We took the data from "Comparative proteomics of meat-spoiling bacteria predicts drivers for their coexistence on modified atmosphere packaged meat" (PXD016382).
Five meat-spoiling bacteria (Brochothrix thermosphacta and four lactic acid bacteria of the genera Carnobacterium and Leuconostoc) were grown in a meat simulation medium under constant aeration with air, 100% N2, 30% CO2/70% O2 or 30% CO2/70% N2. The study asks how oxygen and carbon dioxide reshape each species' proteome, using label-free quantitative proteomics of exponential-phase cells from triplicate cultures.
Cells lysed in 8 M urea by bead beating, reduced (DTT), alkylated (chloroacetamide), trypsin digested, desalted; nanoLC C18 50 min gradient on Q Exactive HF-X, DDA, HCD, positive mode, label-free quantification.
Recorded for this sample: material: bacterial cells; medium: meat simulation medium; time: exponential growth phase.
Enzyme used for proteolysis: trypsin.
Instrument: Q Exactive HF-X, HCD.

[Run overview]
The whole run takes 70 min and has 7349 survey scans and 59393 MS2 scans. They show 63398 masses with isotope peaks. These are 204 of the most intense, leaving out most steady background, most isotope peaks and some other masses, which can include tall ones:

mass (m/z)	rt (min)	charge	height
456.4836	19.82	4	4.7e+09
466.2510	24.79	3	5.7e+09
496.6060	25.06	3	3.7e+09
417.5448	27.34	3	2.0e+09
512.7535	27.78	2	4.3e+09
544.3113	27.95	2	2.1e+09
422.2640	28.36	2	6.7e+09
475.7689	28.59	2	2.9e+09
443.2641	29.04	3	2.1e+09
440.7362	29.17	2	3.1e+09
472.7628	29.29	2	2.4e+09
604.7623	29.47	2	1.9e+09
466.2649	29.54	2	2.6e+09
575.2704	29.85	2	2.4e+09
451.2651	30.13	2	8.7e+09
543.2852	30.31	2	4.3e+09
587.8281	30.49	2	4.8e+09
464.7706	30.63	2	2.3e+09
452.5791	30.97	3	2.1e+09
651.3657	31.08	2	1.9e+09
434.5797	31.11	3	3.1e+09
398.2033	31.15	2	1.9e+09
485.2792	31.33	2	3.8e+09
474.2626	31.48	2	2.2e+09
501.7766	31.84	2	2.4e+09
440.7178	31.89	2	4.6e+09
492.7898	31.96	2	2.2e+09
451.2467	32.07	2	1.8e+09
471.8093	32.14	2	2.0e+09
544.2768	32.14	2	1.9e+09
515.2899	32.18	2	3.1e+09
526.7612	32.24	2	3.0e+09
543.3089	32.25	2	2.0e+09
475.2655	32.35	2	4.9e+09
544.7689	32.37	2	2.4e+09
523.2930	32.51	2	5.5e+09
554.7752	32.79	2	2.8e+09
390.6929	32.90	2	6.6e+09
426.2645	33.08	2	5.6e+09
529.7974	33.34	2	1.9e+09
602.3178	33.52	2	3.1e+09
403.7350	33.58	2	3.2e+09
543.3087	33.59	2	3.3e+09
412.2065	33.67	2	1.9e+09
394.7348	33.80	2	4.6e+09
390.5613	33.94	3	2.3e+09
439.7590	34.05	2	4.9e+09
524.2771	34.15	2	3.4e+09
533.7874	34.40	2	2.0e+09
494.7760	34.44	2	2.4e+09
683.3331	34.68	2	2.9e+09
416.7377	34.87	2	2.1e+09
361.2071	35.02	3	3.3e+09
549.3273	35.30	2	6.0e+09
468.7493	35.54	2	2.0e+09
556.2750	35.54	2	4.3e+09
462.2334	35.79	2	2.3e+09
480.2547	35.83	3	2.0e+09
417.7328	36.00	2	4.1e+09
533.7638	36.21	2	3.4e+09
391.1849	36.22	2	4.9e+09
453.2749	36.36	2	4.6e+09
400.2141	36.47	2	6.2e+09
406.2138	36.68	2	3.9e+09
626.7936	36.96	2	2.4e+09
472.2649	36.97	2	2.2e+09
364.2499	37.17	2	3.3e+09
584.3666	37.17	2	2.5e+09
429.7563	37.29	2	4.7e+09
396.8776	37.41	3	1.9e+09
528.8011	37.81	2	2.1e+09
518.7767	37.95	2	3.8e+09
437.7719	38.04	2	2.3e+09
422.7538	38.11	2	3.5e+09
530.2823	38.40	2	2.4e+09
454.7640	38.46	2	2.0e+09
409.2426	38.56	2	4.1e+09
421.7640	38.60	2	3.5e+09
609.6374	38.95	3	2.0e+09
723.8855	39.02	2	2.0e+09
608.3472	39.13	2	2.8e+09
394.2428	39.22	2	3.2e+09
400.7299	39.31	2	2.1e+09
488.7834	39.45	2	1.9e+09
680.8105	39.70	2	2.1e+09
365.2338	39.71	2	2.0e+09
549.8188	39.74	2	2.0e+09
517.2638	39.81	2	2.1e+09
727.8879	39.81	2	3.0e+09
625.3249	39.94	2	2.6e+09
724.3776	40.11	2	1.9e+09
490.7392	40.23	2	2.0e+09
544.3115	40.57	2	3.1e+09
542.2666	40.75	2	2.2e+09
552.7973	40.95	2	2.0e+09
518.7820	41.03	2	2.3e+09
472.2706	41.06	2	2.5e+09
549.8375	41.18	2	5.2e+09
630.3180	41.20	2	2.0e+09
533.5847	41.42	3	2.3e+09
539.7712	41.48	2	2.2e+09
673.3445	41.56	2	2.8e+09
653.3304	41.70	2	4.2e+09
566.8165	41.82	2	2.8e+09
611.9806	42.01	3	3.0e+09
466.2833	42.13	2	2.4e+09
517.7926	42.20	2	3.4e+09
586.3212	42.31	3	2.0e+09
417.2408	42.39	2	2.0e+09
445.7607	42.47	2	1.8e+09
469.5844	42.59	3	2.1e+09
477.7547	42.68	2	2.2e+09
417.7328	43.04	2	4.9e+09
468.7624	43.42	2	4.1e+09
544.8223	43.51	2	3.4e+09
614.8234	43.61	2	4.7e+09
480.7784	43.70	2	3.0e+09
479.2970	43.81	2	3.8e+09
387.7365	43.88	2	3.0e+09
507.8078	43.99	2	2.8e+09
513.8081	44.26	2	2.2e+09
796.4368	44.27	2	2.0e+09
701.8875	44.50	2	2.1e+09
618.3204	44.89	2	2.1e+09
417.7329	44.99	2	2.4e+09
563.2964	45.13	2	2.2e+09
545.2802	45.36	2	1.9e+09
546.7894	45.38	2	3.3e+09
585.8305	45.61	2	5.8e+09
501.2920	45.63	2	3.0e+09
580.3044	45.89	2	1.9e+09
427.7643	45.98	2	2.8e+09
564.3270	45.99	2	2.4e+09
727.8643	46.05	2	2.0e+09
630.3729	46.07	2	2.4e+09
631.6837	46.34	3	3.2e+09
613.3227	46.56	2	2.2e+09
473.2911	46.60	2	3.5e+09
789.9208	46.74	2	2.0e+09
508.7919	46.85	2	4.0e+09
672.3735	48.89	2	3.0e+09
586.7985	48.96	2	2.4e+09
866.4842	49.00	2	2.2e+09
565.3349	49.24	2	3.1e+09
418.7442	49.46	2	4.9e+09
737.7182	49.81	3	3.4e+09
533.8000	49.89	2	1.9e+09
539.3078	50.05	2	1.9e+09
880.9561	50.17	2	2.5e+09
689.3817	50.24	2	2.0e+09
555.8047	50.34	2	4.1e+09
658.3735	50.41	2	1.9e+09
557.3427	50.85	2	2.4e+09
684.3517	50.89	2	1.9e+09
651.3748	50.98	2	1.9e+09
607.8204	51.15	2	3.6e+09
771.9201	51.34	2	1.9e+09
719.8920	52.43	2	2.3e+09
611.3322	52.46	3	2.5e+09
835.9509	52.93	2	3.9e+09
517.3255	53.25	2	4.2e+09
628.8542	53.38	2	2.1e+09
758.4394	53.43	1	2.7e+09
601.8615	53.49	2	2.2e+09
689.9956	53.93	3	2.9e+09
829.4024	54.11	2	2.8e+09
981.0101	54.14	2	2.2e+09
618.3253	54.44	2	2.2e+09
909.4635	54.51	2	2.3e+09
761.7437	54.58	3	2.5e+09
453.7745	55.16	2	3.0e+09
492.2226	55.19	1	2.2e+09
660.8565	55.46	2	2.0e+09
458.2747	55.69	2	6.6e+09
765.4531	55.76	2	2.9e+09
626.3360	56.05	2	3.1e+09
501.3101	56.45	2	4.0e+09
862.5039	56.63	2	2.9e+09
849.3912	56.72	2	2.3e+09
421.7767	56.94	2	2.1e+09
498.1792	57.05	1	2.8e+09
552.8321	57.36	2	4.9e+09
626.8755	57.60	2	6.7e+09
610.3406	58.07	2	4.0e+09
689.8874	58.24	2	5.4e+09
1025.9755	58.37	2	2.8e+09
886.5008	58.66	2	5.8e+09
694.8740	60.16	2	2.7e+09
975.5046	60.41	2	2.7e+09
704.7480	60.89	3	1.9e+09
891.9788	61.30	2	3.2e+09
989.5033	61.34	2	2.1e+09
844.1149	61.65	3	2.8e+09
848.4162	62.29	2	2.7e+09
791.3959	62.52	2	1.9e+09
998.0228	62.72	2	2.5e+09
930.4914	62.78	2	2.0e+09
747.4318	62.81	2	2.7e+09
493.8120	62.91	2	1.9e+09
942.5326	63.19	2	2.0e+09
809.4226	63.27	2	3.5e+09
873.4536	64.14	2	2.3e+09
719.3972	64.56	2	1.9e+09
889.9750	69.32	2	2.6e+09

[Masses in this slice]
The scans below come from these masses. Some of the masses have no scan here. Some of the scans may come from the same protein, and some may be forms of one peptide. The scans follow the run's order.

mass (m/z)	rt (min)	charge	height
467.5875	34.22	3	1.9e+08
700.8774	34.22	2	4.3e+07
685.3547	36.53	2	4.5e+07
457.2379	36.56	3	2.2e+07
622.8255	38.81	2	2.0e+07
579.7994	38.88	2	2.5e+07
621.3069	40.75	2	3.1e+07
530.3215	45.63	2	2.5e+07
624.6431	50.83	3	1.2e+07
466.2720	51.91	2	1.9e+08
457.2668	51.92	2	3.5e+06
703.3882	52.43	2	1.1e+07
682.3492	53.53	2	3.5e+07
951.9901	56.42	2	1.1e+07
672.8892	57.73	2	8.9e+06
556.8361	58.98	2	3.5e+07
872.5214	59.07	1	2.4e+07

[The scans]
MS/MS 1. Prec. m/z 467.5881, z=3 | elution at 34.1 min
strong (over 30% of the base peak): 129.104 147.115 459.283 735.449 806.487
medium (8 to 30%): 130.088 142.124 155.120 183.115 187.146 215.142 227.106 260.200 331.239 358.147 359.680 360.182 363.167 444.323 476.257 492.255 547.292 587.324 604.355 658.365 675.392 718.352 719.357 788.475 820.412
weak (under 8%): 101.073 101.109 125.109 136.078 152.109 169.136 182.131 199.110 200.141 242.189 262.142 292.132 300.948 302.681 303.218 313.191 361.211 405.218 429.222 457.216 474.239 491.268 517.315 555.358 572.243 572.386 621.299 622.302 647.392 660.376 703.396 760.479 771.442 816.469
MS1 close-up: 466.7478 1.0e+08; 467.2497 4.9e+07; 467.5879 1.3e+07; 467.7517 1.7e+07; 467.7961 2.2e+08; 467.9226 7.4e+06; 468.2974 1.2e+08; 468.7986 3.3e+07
Proposed peptide: LDNQQVWVDKR
Estimated probability: 80%
Protein: dextransucrase (KIJ07_01180, A0ABS7V231), if the peptide is right
Ion assignments:
y2: 303.218
y2²⁺: 152.109
y4: 517.315
y5: 703.396
imm K: 101.109

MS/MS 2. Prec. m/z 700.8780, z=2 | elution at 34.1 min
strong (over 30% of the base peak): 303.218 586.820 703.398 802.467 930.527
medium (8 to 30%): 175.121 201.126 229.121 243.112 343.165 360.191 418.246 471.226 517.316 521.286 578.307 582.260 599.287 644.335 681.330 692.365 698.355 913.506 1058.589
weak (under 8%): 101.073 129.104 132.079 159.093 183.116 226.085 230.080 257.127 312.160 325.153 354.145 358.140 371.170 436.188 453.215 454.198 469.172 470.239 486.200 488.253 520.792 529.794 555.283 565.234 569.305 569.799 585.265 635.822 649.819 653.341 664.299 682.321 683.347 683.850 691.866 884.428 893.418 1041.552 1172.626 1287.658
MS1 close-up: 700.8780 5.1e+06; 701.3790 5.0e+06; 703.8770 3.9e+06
Proposed peptide: LDNQQVWVDKR
Estimated probability: 99%
Protein: dextransucrase (KIJ07_01180, A0ABS7V231)
Ion assignments:
y1: 175.121
y2: 303.218
y3: 418.246
y4: 517.316
y5: 703.398
y6: 802.467
y7: 930.527
y8: 1058.589
y8²⁺: 529.794
y9: 1172.626
y9²⁺: 586.820
y10: 1287.658
y10²⁺: 644.335
b2: 229.121
b3: 343.165
b4: 471.226
b5: 599.287
b6: 698.355
y7-NH3: 913.506
y8-NH3: 1041.552
y8-H2O²⁺: 520.792
y8-NH3²⁺: 521.286
y9-NH3²⁺: 578.307
y10-NH3²⁺: 635.822
b3-H2O: 325.153
b4-H2O: 453.215
b4-NH3: 454.198
b5-NH3: 582.260
b6-NH3: 681.330
a2: 201.126
prec-H2O²⁺: 691.866
prec-NH3²⁺: 692.365
int DN: 230.080
int NQ: 243.112
int QQ: 257.127
int DNQ: 358.140
int NQQ: 371.170
int NQQV: 470.239
int DNQQ: 486.200
imm Q: 101.073
imm W: 159.093

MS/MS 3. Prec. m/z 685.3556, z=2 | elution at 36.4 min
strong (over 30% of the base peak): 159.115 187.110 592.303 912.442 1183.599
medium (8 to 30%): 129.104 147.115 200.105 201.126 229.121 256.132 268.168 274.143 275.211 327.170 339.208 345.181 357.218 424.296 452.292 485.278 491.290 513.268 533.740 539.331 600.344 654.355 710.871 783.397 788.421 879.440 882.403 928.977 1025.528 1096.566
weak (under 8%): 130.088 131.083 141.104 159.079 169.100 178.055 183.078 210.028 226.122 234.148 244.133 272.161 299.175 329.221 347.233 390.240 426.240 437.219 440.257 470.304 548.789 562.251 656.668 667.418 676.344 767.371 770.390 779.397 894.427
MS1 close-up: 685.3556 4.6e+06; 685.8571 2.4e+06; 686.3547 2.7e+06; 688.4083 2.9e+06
Proposed peptide: SVSALEEYTDKK
Estimated probability: 99%
Protein: dextransucrase (KIJ07_01180, A0ABS7V231)
Ion assignments:
y1: 147.115
y2: 275.211
y3: 390.240
y4: 491.290
y5: 654.355
y6: 783.397
y7: 912.442
y8: 1025.528
y8²⁺: 513.268
y9: 1096.566
y9²⁺: 548.789
y10: 1183.599
y10²⁺: 592.303
b2: 187.110
b3: 274.143
b4: 345.181
y1-H2O: 129.104
y1-NH3: 130.088
y7-H2O: 894.427
b2-H2O: 169.100
b3-H2O: 256.132
b4-H2O: 327.170
b5-H2O: 440.257
a2: 159.115
prec-H2O²⁺: 676.344
int SA-CO: 131.083
int SA: 159.079
int DK: 244.133

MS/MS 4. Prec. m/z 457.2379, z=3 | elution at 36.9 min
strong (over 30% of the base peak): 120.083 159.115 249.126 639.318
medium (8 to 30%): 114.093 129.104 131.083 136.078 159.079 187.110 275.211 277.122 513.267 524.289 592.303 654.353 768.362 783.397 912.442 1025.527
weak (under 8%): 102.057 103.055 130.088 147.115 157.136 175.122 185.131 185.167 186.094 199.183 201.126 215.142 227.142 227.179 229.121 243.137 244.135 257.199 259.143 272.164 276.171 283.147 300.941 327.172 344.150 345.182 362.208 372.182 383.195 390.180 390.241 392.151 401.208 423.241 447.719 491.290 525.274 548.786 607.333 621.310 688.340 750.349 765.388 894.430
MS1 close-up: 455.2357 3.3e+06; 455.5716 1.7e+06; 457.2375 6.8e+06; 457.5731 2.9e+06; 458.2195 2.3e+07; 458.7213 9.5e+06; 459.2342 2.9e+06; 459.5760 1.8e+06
The same neutral mass as scan 3, at another charge. Shared peaks include scan 3's y4, y5, y6, y7, y8, y8²⁺, y9²⁺ and y10²⁺.
Proposed peptide: SVSALEEYTDKK
Estimated probability: 99%
Protein: dextransucrase (KIJ07_01180, A0ABS7V231)
Ion assignments:
y1: 147.115
y2: 275.211
y3: 390.241
y4: 491.290
y5: 654.353
y6: 783.397
y7: 912.442
y8: 1025.527
y8²⁺: 513.267
y9²⁺: 548.786
y10²⁺: 592.303
b2: 187.110
b4: 345.182
y1-H2O: 129.104
y1-NH3: 130.088
y2-H2O: 257.199
y6-H2O: 765.388
y6-H2O²⁺: 383.195
y7-H2O: 894.430
y7-H2O²⁺: 447.719
b4-H2O: 327.172
a2: 159.115
int SA-CO: 131.083
int AL-CO: 157.136
int SA: 159.079
int AL: 185.131
int LE-CO: 215.142
int LE: 243.137
int DK: 244.135
int SAL: 272.164
int LEE: 372.182
int SALE: 401.208
imm E: 102.057
imm Y: 136.078
Probable second peptide in the scan: FEDTFTR (2+), giving y1 175.122, y2 276.171, b2 277.122, b3 392.151, y3 423.241, y4 524.289, y5 639.318, y6 768.362

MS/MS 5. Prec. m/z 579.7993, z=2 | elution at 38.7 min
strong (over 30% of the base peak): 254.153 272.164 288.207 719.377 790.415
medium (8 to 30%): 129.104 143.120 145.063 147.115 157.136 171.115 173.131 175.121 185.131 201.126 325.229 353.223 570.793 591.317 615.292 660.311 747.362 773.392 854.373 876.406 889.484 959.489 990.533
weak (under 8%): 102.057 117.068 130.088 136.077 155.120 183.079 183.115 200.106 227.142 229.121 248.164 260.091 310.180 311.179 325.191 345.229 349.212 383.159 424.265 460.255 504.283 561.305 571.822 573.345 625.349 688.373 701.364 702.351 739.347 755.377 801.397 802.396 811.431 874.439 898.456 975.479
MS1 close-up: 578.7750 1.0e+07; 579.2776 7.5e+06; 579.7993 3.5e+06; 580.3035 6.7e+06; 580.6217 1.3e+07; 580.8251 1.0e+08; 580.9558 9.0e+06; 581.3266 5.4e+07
Proposed peptide: unknown

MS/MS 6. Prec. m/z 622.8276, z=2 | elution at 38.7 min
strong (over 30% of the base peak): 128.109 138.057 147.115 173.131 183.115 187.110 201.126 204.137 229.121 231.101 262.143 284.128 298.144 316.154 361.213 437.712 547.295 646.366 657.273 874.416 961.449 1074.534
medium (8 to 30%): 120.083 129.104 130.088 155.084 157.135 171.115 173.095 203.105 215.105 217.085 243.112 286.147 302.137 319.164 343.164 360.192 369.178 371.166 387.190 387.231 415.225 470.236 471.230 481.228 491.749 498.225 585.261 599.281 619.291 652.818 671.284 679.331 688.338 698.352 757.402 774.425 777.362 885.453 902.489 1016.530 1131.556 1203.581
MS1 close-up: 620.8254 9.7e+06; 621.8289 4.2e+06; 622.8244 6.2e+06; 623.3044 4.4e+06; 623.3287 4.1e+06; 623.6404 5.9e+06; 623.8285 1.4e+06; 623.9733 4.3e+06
Relative to scan 2, the neutral mass is about 156.10 Da lighter. Shared peaks include that scan's b2, b3, b4, b5 and b6. Moved by the same mass: scan 2's y2 to 147.115 (y1 here), y3 to 262.143 (y2 here), y4 to 361.213 (y3 here), y5 to 547.295 (y4 here), y6 to 646.366 (y5 here).
Proposed peptide: LDNQQVWVDK
Estimated probability: 99%
Protein: dextransucrase (KIJ07_01180, A0ABS7V231)
Ion assignments:
y1: 147.115
y2: 262.143
y3: 361.213
y4: 547.295
y5: 646.366
y6: 774.425
y7: 902.489
y8: 1016.530
y9: 1131.556
b2: 229.121
b3: 343.164
b4: 471.230
b5: 599.281
b6: 698.352
y1-H2O: 129.104
y1-NH3: 130.088
y6-NH3: 757.402
y7-NH3: 885.453
a2: 201.126

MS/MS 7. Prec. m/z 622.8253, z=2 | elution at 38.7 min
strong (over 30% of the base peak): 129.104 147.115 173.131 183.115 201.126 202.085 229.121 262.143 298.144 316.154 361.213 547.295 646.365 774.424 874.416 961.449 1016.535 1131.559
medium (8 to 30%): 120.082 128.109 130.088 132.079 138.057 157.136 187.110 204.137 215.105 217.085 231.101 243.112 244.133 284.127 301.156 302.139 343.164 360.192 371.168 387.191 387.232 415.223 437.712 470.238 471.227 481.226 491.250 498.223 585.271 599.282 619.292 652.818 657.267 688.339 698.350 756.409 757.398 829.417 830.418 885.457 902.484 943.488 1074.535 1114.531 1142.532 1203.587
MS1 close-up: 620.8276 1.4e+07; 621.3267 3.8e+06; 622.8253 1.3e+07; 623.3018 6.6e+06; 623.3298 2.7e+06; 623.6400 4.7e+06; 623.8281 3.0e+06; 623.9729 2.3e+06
Same precursor as scan 6 and at about the same time. The peaks in common include scan 6's y2, y3, y4, y5, y6, y7, y8 and y9.
Proposed peptide: LDNQQVWVDK
Estimated probability: 99%
Protein: dextransucrase (KIJ07_01180, A0ABS7V231)
Ion assignments:
y1: 147.115
y2: 262.143
y3: 361.213
y4: 547.295
y5: 646.365
y6: 774.424
y7: 902.484
y8: 1016.535
y9: 1131.559
b2: 229.121
b3: 343.164
b4: 471.227
b5: 599.282
b6: 698.350
y1-H2O: 129.104
y1-NH3: 130.088
y2-H2O: 244.133
y6-H2O: 756.409
y6-NH3: 757.398
y7-NH3: 885.457
y9-NH3: 1114.531
a2: 201.126
int VD-CO: 187.110
int VD: 215.105
int NQ: 243.112

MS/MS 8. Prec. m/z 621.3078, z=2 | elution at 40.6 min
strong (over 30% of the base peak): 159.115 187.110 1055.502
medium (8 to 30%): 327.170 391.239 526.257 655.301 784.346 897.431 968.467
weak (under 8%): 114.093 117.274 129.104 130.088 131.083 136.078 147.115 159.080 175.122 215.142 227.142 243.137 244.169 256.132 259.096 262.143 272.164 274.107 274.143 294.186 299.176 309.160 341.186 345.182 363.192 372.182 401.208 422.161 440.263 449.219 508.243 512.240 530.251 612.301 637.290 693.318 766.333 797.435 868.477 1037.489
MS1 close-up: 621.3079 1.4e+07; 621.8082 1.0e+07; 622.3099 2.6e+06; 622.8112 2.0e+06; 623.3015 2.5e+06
Against scan 4, the neutral mass is about 128.09 Da lighter. The peaks in common include that scan's b2, b4 and y1. Shifted by that mass: that scan's y3 to 262.143 (y2 here), y4 to 363.192 (y3 here), y5 to 526.257 (y4 here), y6 to 655.301 (y5 here), y7 to 784.346 (y6 here).
Proposed peptide: SVSALEEYTDK
Estimated probability: 99%
Protein: dextransucrase (KIJ07_01180, A0ABS7V231)
Ion assignments:
y1: 147.115
y2: 262.143
y3: 363.192
y4: 526.257
y5: 655.301
y6: 784.346
y7: 897.431
y7²⁺: 449.219
y8: 968.467
y9: 1055.502
b2: 187.110
b3: 274.143
b4: 345.182
y1-H2O: 129.104
y1-NH3: 130.088
y4-H2O: 508.243
y5-H2O: 637.290
y6-H2O: 766.333
y9-H2O: 1037.489
b3-H2O: 256.132
b4-H2O: 327.170
a2: 159.115
prec-H2O²⁺: 612.301
int SA-CO: 131.083
int SA: 159.080
int LE-CO: 215.142
int LE: 243.137
int EE: 259.096
int SAL: 272.164
int LEE: 372.182
int SALE: 401.208
int EEY: 422.161
imm Y: 136.078

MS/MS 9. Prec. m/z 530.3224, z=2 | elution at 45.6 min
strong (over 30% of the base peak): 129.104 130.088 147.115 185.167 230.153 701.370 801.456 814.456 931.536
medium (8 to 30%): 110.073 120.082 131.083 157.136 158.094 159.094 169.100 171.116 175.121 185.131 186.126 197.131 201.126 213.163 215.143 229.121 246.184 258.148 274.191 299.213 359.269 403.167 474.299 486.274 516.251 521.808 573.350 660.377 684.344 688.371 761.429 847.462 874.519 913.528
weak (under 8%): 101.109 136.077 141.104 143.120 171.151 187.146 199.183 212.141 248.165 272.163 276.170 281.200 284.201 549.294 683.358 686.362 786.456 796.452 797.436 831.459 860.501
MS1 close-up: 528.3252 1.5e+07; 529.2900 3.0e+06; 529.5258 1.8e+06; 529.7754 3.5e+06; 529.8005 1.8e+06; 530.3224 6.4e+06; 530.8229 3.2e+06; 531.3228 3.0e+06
Proposed peptide: KGITWDLVK
Estimated probability: 99%
Protein: dextransucrase (KIJ07_01180, A0ABS7V231)
Ion assignments:
y1: 147.115
y2: 246.184
y3: 359.269
y4: 474.299
y5: 660.377
y6: 761.429
y7: 874.519
y8: 931.536
b2: 186.126
b3: 299.213
b6: 701.370
b7: 814.456
b8: 913.528
y1-H2O: 129.104
y1-NH3: 130.088
b2-NH3: 169.100
b3-H2O: 281.200
b6-H2O: 683.358
b6-NH3: 684.344
b7-H2O: 796.452
b7-NH3: 797.436
a1: 101.109
a7: 786.456
prec-NH3²⁺: 521.808
int GI-CO: 143.120
int GI: 171.116
int LV-CO: 185.167
int IT-CO: 187.146
int IT-H2O: 197.131
int DL-CO: 201.126
int LV: 213.163
int IT: 215.143
int DL: 229.121
int GIT: 272.163
int TWD: 403.167
int ITWD: 516.251
imm W: 159.094

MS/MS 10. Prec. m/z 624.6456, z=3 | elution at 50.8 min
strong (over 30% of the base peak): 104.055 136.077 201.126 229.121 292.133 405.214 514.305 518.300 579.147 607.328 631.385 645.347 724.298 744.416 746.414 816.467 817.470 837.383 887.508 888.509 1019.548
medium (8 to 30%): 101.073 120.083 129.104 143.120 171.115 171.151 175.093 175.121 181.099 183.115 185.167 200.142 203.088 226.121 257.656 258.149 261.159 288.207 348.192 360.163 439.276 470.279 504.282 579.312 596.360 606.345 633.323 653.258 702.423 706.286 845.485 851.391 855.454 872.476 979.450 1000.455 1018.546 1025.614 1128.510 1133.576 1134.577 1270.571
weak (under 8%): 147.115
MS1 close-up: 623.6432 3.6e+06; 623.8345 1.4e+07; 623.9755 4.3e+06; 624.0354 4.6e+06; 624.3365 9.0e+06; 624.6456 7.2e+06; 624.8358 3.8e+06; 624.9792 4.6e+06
Proposed peptide: EAEHDAAIYQVMPELR
Estimated probability: 99%
Protein: carbamoyl-phosphate synthase (ammonia) (C122C_0327, A0ABM9V1D7)
Ion assignments:
y1: 175.121
y2: 288.207
y4: 514.305
y4²⁺: 257.656
y5: 645.347
y6: 744.416
y7: 872.476
b6: 653.258
b7: 724.298
b8: 837.383
b9: 1000.455
b10: 1128.510
y7-NH3: 855.454
b7-H2O: 706.286
imm Q: 101.073
imm M: 104.055
imm Y: 136.077
Probable second peptide in the scan: LDMANALLGSNK (2+), giving y1 147.115, b2 229.121, y2 261.159, y3 348.192, b3 360.163, y4 405.214, y5 518.300, y6 631.385, y7 702.423, y8 816.467, y9 887.508, y10 1018.546, y11 1133.576

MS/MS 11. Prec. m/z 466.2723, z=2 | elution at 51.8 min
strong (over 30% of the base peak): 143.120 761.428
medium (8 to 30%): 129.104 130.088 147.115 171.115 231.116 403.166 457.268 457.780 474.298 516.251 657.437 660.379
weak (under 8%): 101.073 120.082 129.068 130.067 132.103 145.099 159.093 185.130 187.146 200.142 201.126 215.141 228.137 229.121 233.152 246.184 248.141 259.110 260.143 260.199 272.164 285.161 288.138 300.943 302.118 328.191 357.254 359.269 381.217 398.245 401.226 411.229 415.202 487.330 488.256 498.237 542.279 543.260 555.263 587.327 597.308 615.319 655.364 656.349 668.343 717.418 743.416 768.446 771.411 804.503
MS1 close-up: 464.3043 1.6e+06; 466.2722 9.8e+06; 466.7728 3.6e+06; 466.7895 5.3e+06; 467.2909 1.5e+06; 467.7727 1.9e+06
Against scan 9, the neutral mass is about 128.10 Da lighter. The peaks in common include that scan's y1, y2, y3, y4, y5 and y6. Shifted by that mass: scan 9's b3 to 171.115 (b2 here).
Proposed peptide: GITWDLVK
Estimated probability: 99%
Protein: dextransucrase (KIJ07_01180, A0ABS7V231)
Ion assignments:
y1: 147.115
y2: 246.184
y3: 359.269
y4: 474.298
y5: 660.379
y6: 761.428
y6²⁺: 381.217
b2: 171.115
b3: 272.164
y1-H2O: 129.104
y1-NH3: 130.088
y6-H2O: 743.416
b5-H2O: 555.263
b6-H2O: 668.343
a2: 143.120
prec-H2O²⁺: 457.268
int IT-CO: 187.146
int DL-CO: 201.126
int IT: 215.141
int DL: 229.121
int TW-CO: 260.143
int TW: 288.138
int WD: 302.118
int DLV: 328.191
int ITW: 401.226
int TWD: 403.166
int WDL: 415.202
int ITWD: 516.251
imm W: 159.093

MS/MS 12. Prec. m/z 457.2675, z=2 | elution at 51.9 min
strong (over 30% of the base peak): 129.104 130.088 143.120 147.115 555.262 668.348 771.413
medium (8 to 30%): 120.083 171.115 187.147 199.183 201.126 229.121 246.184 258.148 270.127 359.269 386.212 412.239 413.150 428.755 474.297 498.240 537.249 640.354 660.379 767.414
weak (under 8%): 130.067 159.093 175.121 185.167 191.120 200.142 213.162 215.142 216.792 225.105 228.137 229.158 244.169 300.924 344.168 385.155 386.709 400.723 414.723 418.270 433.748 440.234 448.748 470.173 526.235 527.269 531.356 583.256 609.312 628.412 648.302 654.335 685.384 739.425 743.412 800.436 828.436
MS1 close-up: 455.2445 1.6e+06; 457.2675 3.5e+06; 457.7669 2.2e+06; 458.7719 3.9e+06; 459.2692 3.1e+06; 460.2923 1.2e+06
Relative to scan 11, the neutral mass is about 18.01 Da lighter. The peaks in common include scan 11's b2, y1, y2, y3, y4 and y5. Shifted by that mass: scan 11's y6 to 743.412.
Proposed peptide: GIT[-18.0106]WDLVK
Estimated probability: 90%
Protein: dextransucrase (KIJ07_01180, A0ABS7V231)
Ion assignments:
y1: 147.115
y2: 246.184
y3: 359.269
y4: 474.297
y5: 660.379
y6: 743.412
y7²⁺: 428.755
b2: 171.115
b4: 440.234
b5: 555.262
b6: 668.348
b7: 767.414
y1-H2O: 129.104
y1-NH3: 130.088
y2-NH3: 229.158
b5-H2O: 537.249
a2: 143.120
a4: 412.239
a5: 527.269
a6: 640.354
a7: 739.425
prec-NH3²⁺: 448.748
int LV-CO: 185.167
int DL-CO: 201.126
int LV: 213.162
int DL: 229.121
int T[-18.0106]W: 270.127
int T[-18.0106]WD: 385.155
int IT[-18.0106]WD: 498.240
imm W: 159.093

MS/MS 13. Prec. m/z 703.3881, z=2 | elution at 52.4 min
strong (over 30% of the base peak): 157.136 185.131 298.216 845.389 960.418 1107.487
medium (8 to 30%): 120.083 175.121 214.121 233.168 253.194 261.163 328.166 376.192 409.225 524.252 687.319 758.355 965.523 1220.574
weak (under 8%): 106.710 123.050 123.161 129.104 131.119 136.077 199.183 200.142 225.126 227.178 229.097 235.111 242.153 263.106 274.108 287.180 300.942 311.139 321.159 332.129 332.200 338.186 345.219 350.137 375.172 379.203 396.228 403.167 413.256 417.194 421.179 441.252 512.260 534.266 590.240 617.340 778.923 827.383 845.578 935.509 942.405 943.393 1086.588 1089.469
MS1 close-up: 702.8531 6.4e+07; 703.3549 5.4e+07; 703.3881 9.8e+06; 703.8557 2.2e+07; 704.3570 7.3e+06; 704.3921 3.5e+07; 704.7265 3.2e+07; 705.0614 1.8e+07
Proposed peptide: VNNIPALTAYMAK
Estimated probability: 90%
Protein: carbamoyl-phosphate synthase (ammonia) (C122C_0327, A0ABM9V1D7)
Ion assignments:
y4: 512.260
y9: 965.523
b2: 214.121
b3: 328.166
b4: 441.252
y1-H2O: 129.104
y2-H2O: 200.142
b3-NH3: 311.139
a4: 413.256
imm Y: 136.077
Probable second peptide in the scan: ALIFDSAYDAYR (2+), giving y1 175.121, b2 185.131, b3 298.216, y2 338.186, y3 409.225, y4 524.252, y5 687.319, y6 758.355, y7 845.389, y8 960.418, y9 1107.487, y10 1220.574

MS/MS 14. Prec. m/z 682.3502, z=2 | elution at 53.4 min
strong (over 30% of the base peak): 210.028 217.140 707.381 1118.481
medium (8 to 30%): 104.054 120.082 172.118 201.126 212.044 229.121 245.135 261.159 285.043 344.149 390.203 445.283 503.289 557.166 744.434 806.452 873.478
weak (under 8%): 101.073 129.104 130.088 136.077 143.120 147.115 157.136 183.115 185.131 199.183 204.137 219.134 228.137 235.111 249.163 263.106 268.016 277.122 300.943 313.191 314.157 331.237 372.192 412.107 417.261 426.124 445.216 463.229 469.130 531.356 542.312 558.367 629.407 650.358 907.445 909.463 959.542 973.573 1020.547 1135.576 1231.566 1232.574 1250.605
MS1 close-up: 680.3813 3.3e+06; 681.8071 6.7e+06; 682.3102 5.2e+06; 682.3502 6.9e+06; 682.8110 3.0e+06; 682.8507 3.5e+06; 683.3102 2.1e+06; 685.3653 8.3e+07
Proposed peptide: LDDFEDAINLAK
Estimated probability: 99%
Protein: carbamoyl-phosphate synthase (ammonia) (C122C_0327, A0ABM9V1D7)
Ion assignments:
y1: 147.115
y3: 331.237
y4: 445.283
y5: 558.367
y6: 629.407
y7: 744.434
y8: 873.478
y9: 1020.547
y10: 1135.576
y11: 1250.605
b2: 229.121
b3: 344.149
y1-H2O: 129.104
y1-NH3: 130.088
a2: 201.126
imm F: 120.082

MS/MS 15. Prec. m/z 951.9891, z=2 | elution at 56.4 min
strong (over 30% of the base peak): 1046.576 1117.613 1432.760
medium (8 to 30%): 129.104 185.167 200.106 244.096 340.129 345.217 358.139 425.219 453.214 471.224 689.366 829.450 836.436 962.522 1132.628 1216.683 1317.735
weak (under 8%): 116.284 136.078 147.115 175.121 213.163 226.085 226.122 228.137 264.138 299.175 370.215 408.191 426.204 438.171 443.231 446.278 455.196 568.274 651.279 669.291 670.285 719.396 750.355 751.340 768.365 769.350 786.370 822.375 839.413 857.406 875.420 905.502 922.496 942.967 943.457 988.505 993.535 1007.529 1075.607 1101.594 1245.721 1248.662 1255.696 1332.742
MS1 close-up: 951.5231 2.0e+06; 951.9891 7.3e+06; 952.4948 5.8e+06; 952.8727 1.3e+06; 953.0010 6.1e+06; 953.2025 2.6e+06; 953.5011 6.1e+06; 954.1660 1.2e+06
Proposed peptide: ENNIDTVAPLFGGEASLR
Estimated probability: 90%
Protein: carbamoyl-phosphate synthase (ammonia) (C122C_0327, A0ABM9V1D7)
Ion assignments:
y1: 175.121
y4: 446.278
y7: 689.366
y8: 836.436
y10: 1046.576
y11: 1117.613
y12: 1216.683
y13: 1317.735
y14: 1432.760
b2: 244.096
b3: 358.139
b4: 471.224
b7: 786.370
b8: 857.406
b2-H2O: 226.085
b3-H2O: 340.129
b4-H2O: 453.214
b6-H2O: 669.291
b7-H2O: 768.365
b7-NH3: 769.350
a4: 443.231
int NI: 228.137
Probable second peptide in the scan: QYYAEFLIEQNELDK (2+), giving y1 147.115, b3 455.196, y7 875.420, y8 988.505, y9 1101.594, y10 1248.662

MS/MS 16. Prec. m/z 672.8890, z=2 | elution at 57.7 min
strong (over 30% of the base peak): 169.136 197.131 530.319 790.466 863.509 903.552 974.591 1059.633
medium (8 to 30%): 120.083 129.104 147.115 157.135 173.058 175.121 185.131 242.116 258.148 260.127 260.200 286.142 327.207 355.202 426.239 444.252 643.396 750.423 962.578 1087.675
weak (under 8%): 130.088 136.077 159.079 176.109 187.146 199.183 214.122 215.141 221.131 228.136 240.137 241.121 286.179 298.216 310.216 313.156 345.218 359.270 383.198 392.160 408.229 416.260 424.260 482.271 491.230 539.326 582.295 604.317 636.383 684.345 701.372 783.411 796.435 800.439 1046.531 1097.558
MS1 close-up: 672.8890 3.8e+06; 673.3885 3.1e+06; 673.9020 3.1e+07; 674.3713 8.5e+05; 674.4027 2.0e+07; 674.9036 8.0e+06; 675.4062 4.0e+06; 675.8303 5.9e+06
Proposed peptide: N[+0.9840]GLPVINNYVLK
Estimated probability: 98%
Protein: carbamoyl-phosphate synthase (ammonia) (C122C_0327, A0ABM9V1D7)
Ion assignments:
y1: 147.115
y2: 260.200
y3: 359.270
y5: 636.383
y6: 750.423
y7: 863.509
y8: 962.578
y9: 1059.633
y9²⁺: 530.319
b2: 173.058
b3: 286.142
b4: 383.198
b5: 482.271
y1-H2O: 129.104
y1-NH3: 130.088
a3: 258.148
a4: 355.202
int LPV: 310.216
int VIN: 327.207
int NNY: 392.160
int PVIN: 424.260
int NNYV: 491.230
int PVINNY: 701.372
imm Y: 136.077

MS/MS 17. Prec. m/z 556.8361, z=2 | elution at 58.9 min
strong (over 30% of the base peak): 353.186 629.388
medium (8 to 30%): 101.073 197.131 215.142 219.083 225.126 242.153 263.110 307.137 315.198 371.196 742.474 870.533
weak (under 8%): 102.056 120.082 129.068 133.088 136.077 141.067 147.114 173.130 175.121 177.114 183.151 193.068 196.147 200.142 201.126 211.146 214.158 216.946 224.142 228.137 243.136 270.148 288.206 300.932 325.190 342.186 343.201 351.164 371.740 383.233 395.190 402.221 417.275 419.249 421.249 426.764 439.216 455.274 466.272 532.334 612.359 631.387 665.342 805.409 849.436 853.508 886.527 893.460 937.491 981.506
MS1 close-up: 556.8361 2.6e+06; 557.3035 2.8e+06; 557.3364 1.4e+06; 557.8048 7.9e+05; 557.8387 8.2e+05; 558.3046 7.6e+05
Proposed peptide: ELQLPLMIR
Estimated probability: 99%
Protein: carbamoyl-phosphate synthase (ammonia) (C122C_0327, A0ABM9V1D7)
Ion assignments:
y1: 175.121
y2: 288.206
y3: 419.249
y4: 532.334
y5: 629.388
y5²⁺: 315.198
y6: 742.474
y6²⁺: 371.740
y7: 870.533
b2: 243.136
b3: 371.196
y3-NH3: 402.221
y5-NH3: 612.359
y7-NH3: 853.508
b2-H2O: 225.126
b3-H2O: 353.186
b4-H2O: 466.272
a1: 102.056
a2: 215.142
a3: 343.201
int LP-CO: 183.151
int LP: 211.146
int LQ-CO: 214.158
int LQ: 242.153
int PLM: 342.186
int LPLM: 455.274
imm Q: 101.073

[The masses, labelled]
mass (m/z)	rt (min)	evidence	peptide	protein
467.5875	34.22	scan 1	LDNQQVWVDKR (uncertain)	dextransucrase (A0ABS7V231), if the peptide is right
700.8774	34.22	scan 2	LDNQQVWVDKR	dextransucrase (A0ABS7V231)
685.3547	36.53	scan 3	SVSALEEYTDKK	dextransucrase (A0ABS7V231)
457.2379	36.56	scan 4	SVSALEEYTDKK	dextransucrase (A0ABS7V231)
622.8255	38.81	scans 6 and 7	LDNQQVWVDK	dextransucrase (A0ABS7V231)
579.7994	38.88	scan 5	unknown	-
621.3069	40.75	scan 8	SVSALEEYTDK	dextransucrase (A0ABS7V231)
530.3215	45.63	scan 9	KGITWDLVK	dextransucrase (A0ABS7V231)
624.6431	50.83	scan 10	EAEHDAAIYQVMPELR	carbamoyl-phosphate synthase (ammonia) (A0ABM9V1D7)
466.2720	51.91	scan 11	GITWDLVK	dextransucrase (A0ABS7V231)
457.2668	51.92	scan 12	GIT[-18.0106]WDLVK	dextransucrase (A0ABS7V231)
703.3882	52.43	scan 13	VNNIPALTAYMAK	carbamoyl-phosphate synthase (ammonia) (A0ABM9V1D7)
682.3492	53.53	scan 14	LDDFEDAINLAK	carbamoyl-phosphate synthase (ammonia) (A0ABM9V1D7)
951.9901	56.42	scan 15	ENNIDTVAPLFGGEASLR	carbamoyl-phosphate synthase (ammonia) (A0ABM9V1D7)
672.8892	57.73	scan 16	N[+0.9840]GLPVINNYVLK	carbamoyl-phosphate synthase (ammonia) (A0ABM9V1D7)
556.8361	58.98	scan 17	ELQLPLMIR	carbamoyl-phosphate synthase (ammonia) (A0ABM9V1D7)
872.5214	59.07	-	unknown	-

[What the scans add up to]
- Scans 2, 3, 4, 6, 7, 8, 9, 11 and 12: 6 peptides of dextransucrase (KIJ07_01180, A0ABS7V231). These scans cover residues 1836-1866 of its 1870 residues. Scan 1 may belong here too.
- Scans 10, 13, 14, 15, 16 and 17: 6 peptides of carbamoyl-phosphate synthase (ammonia) (C122C_0327, A0ABM9V1D7). These scans cover residues 26-41, 82-99, 129-153, 164-172 and 188-199 of its 837 residues.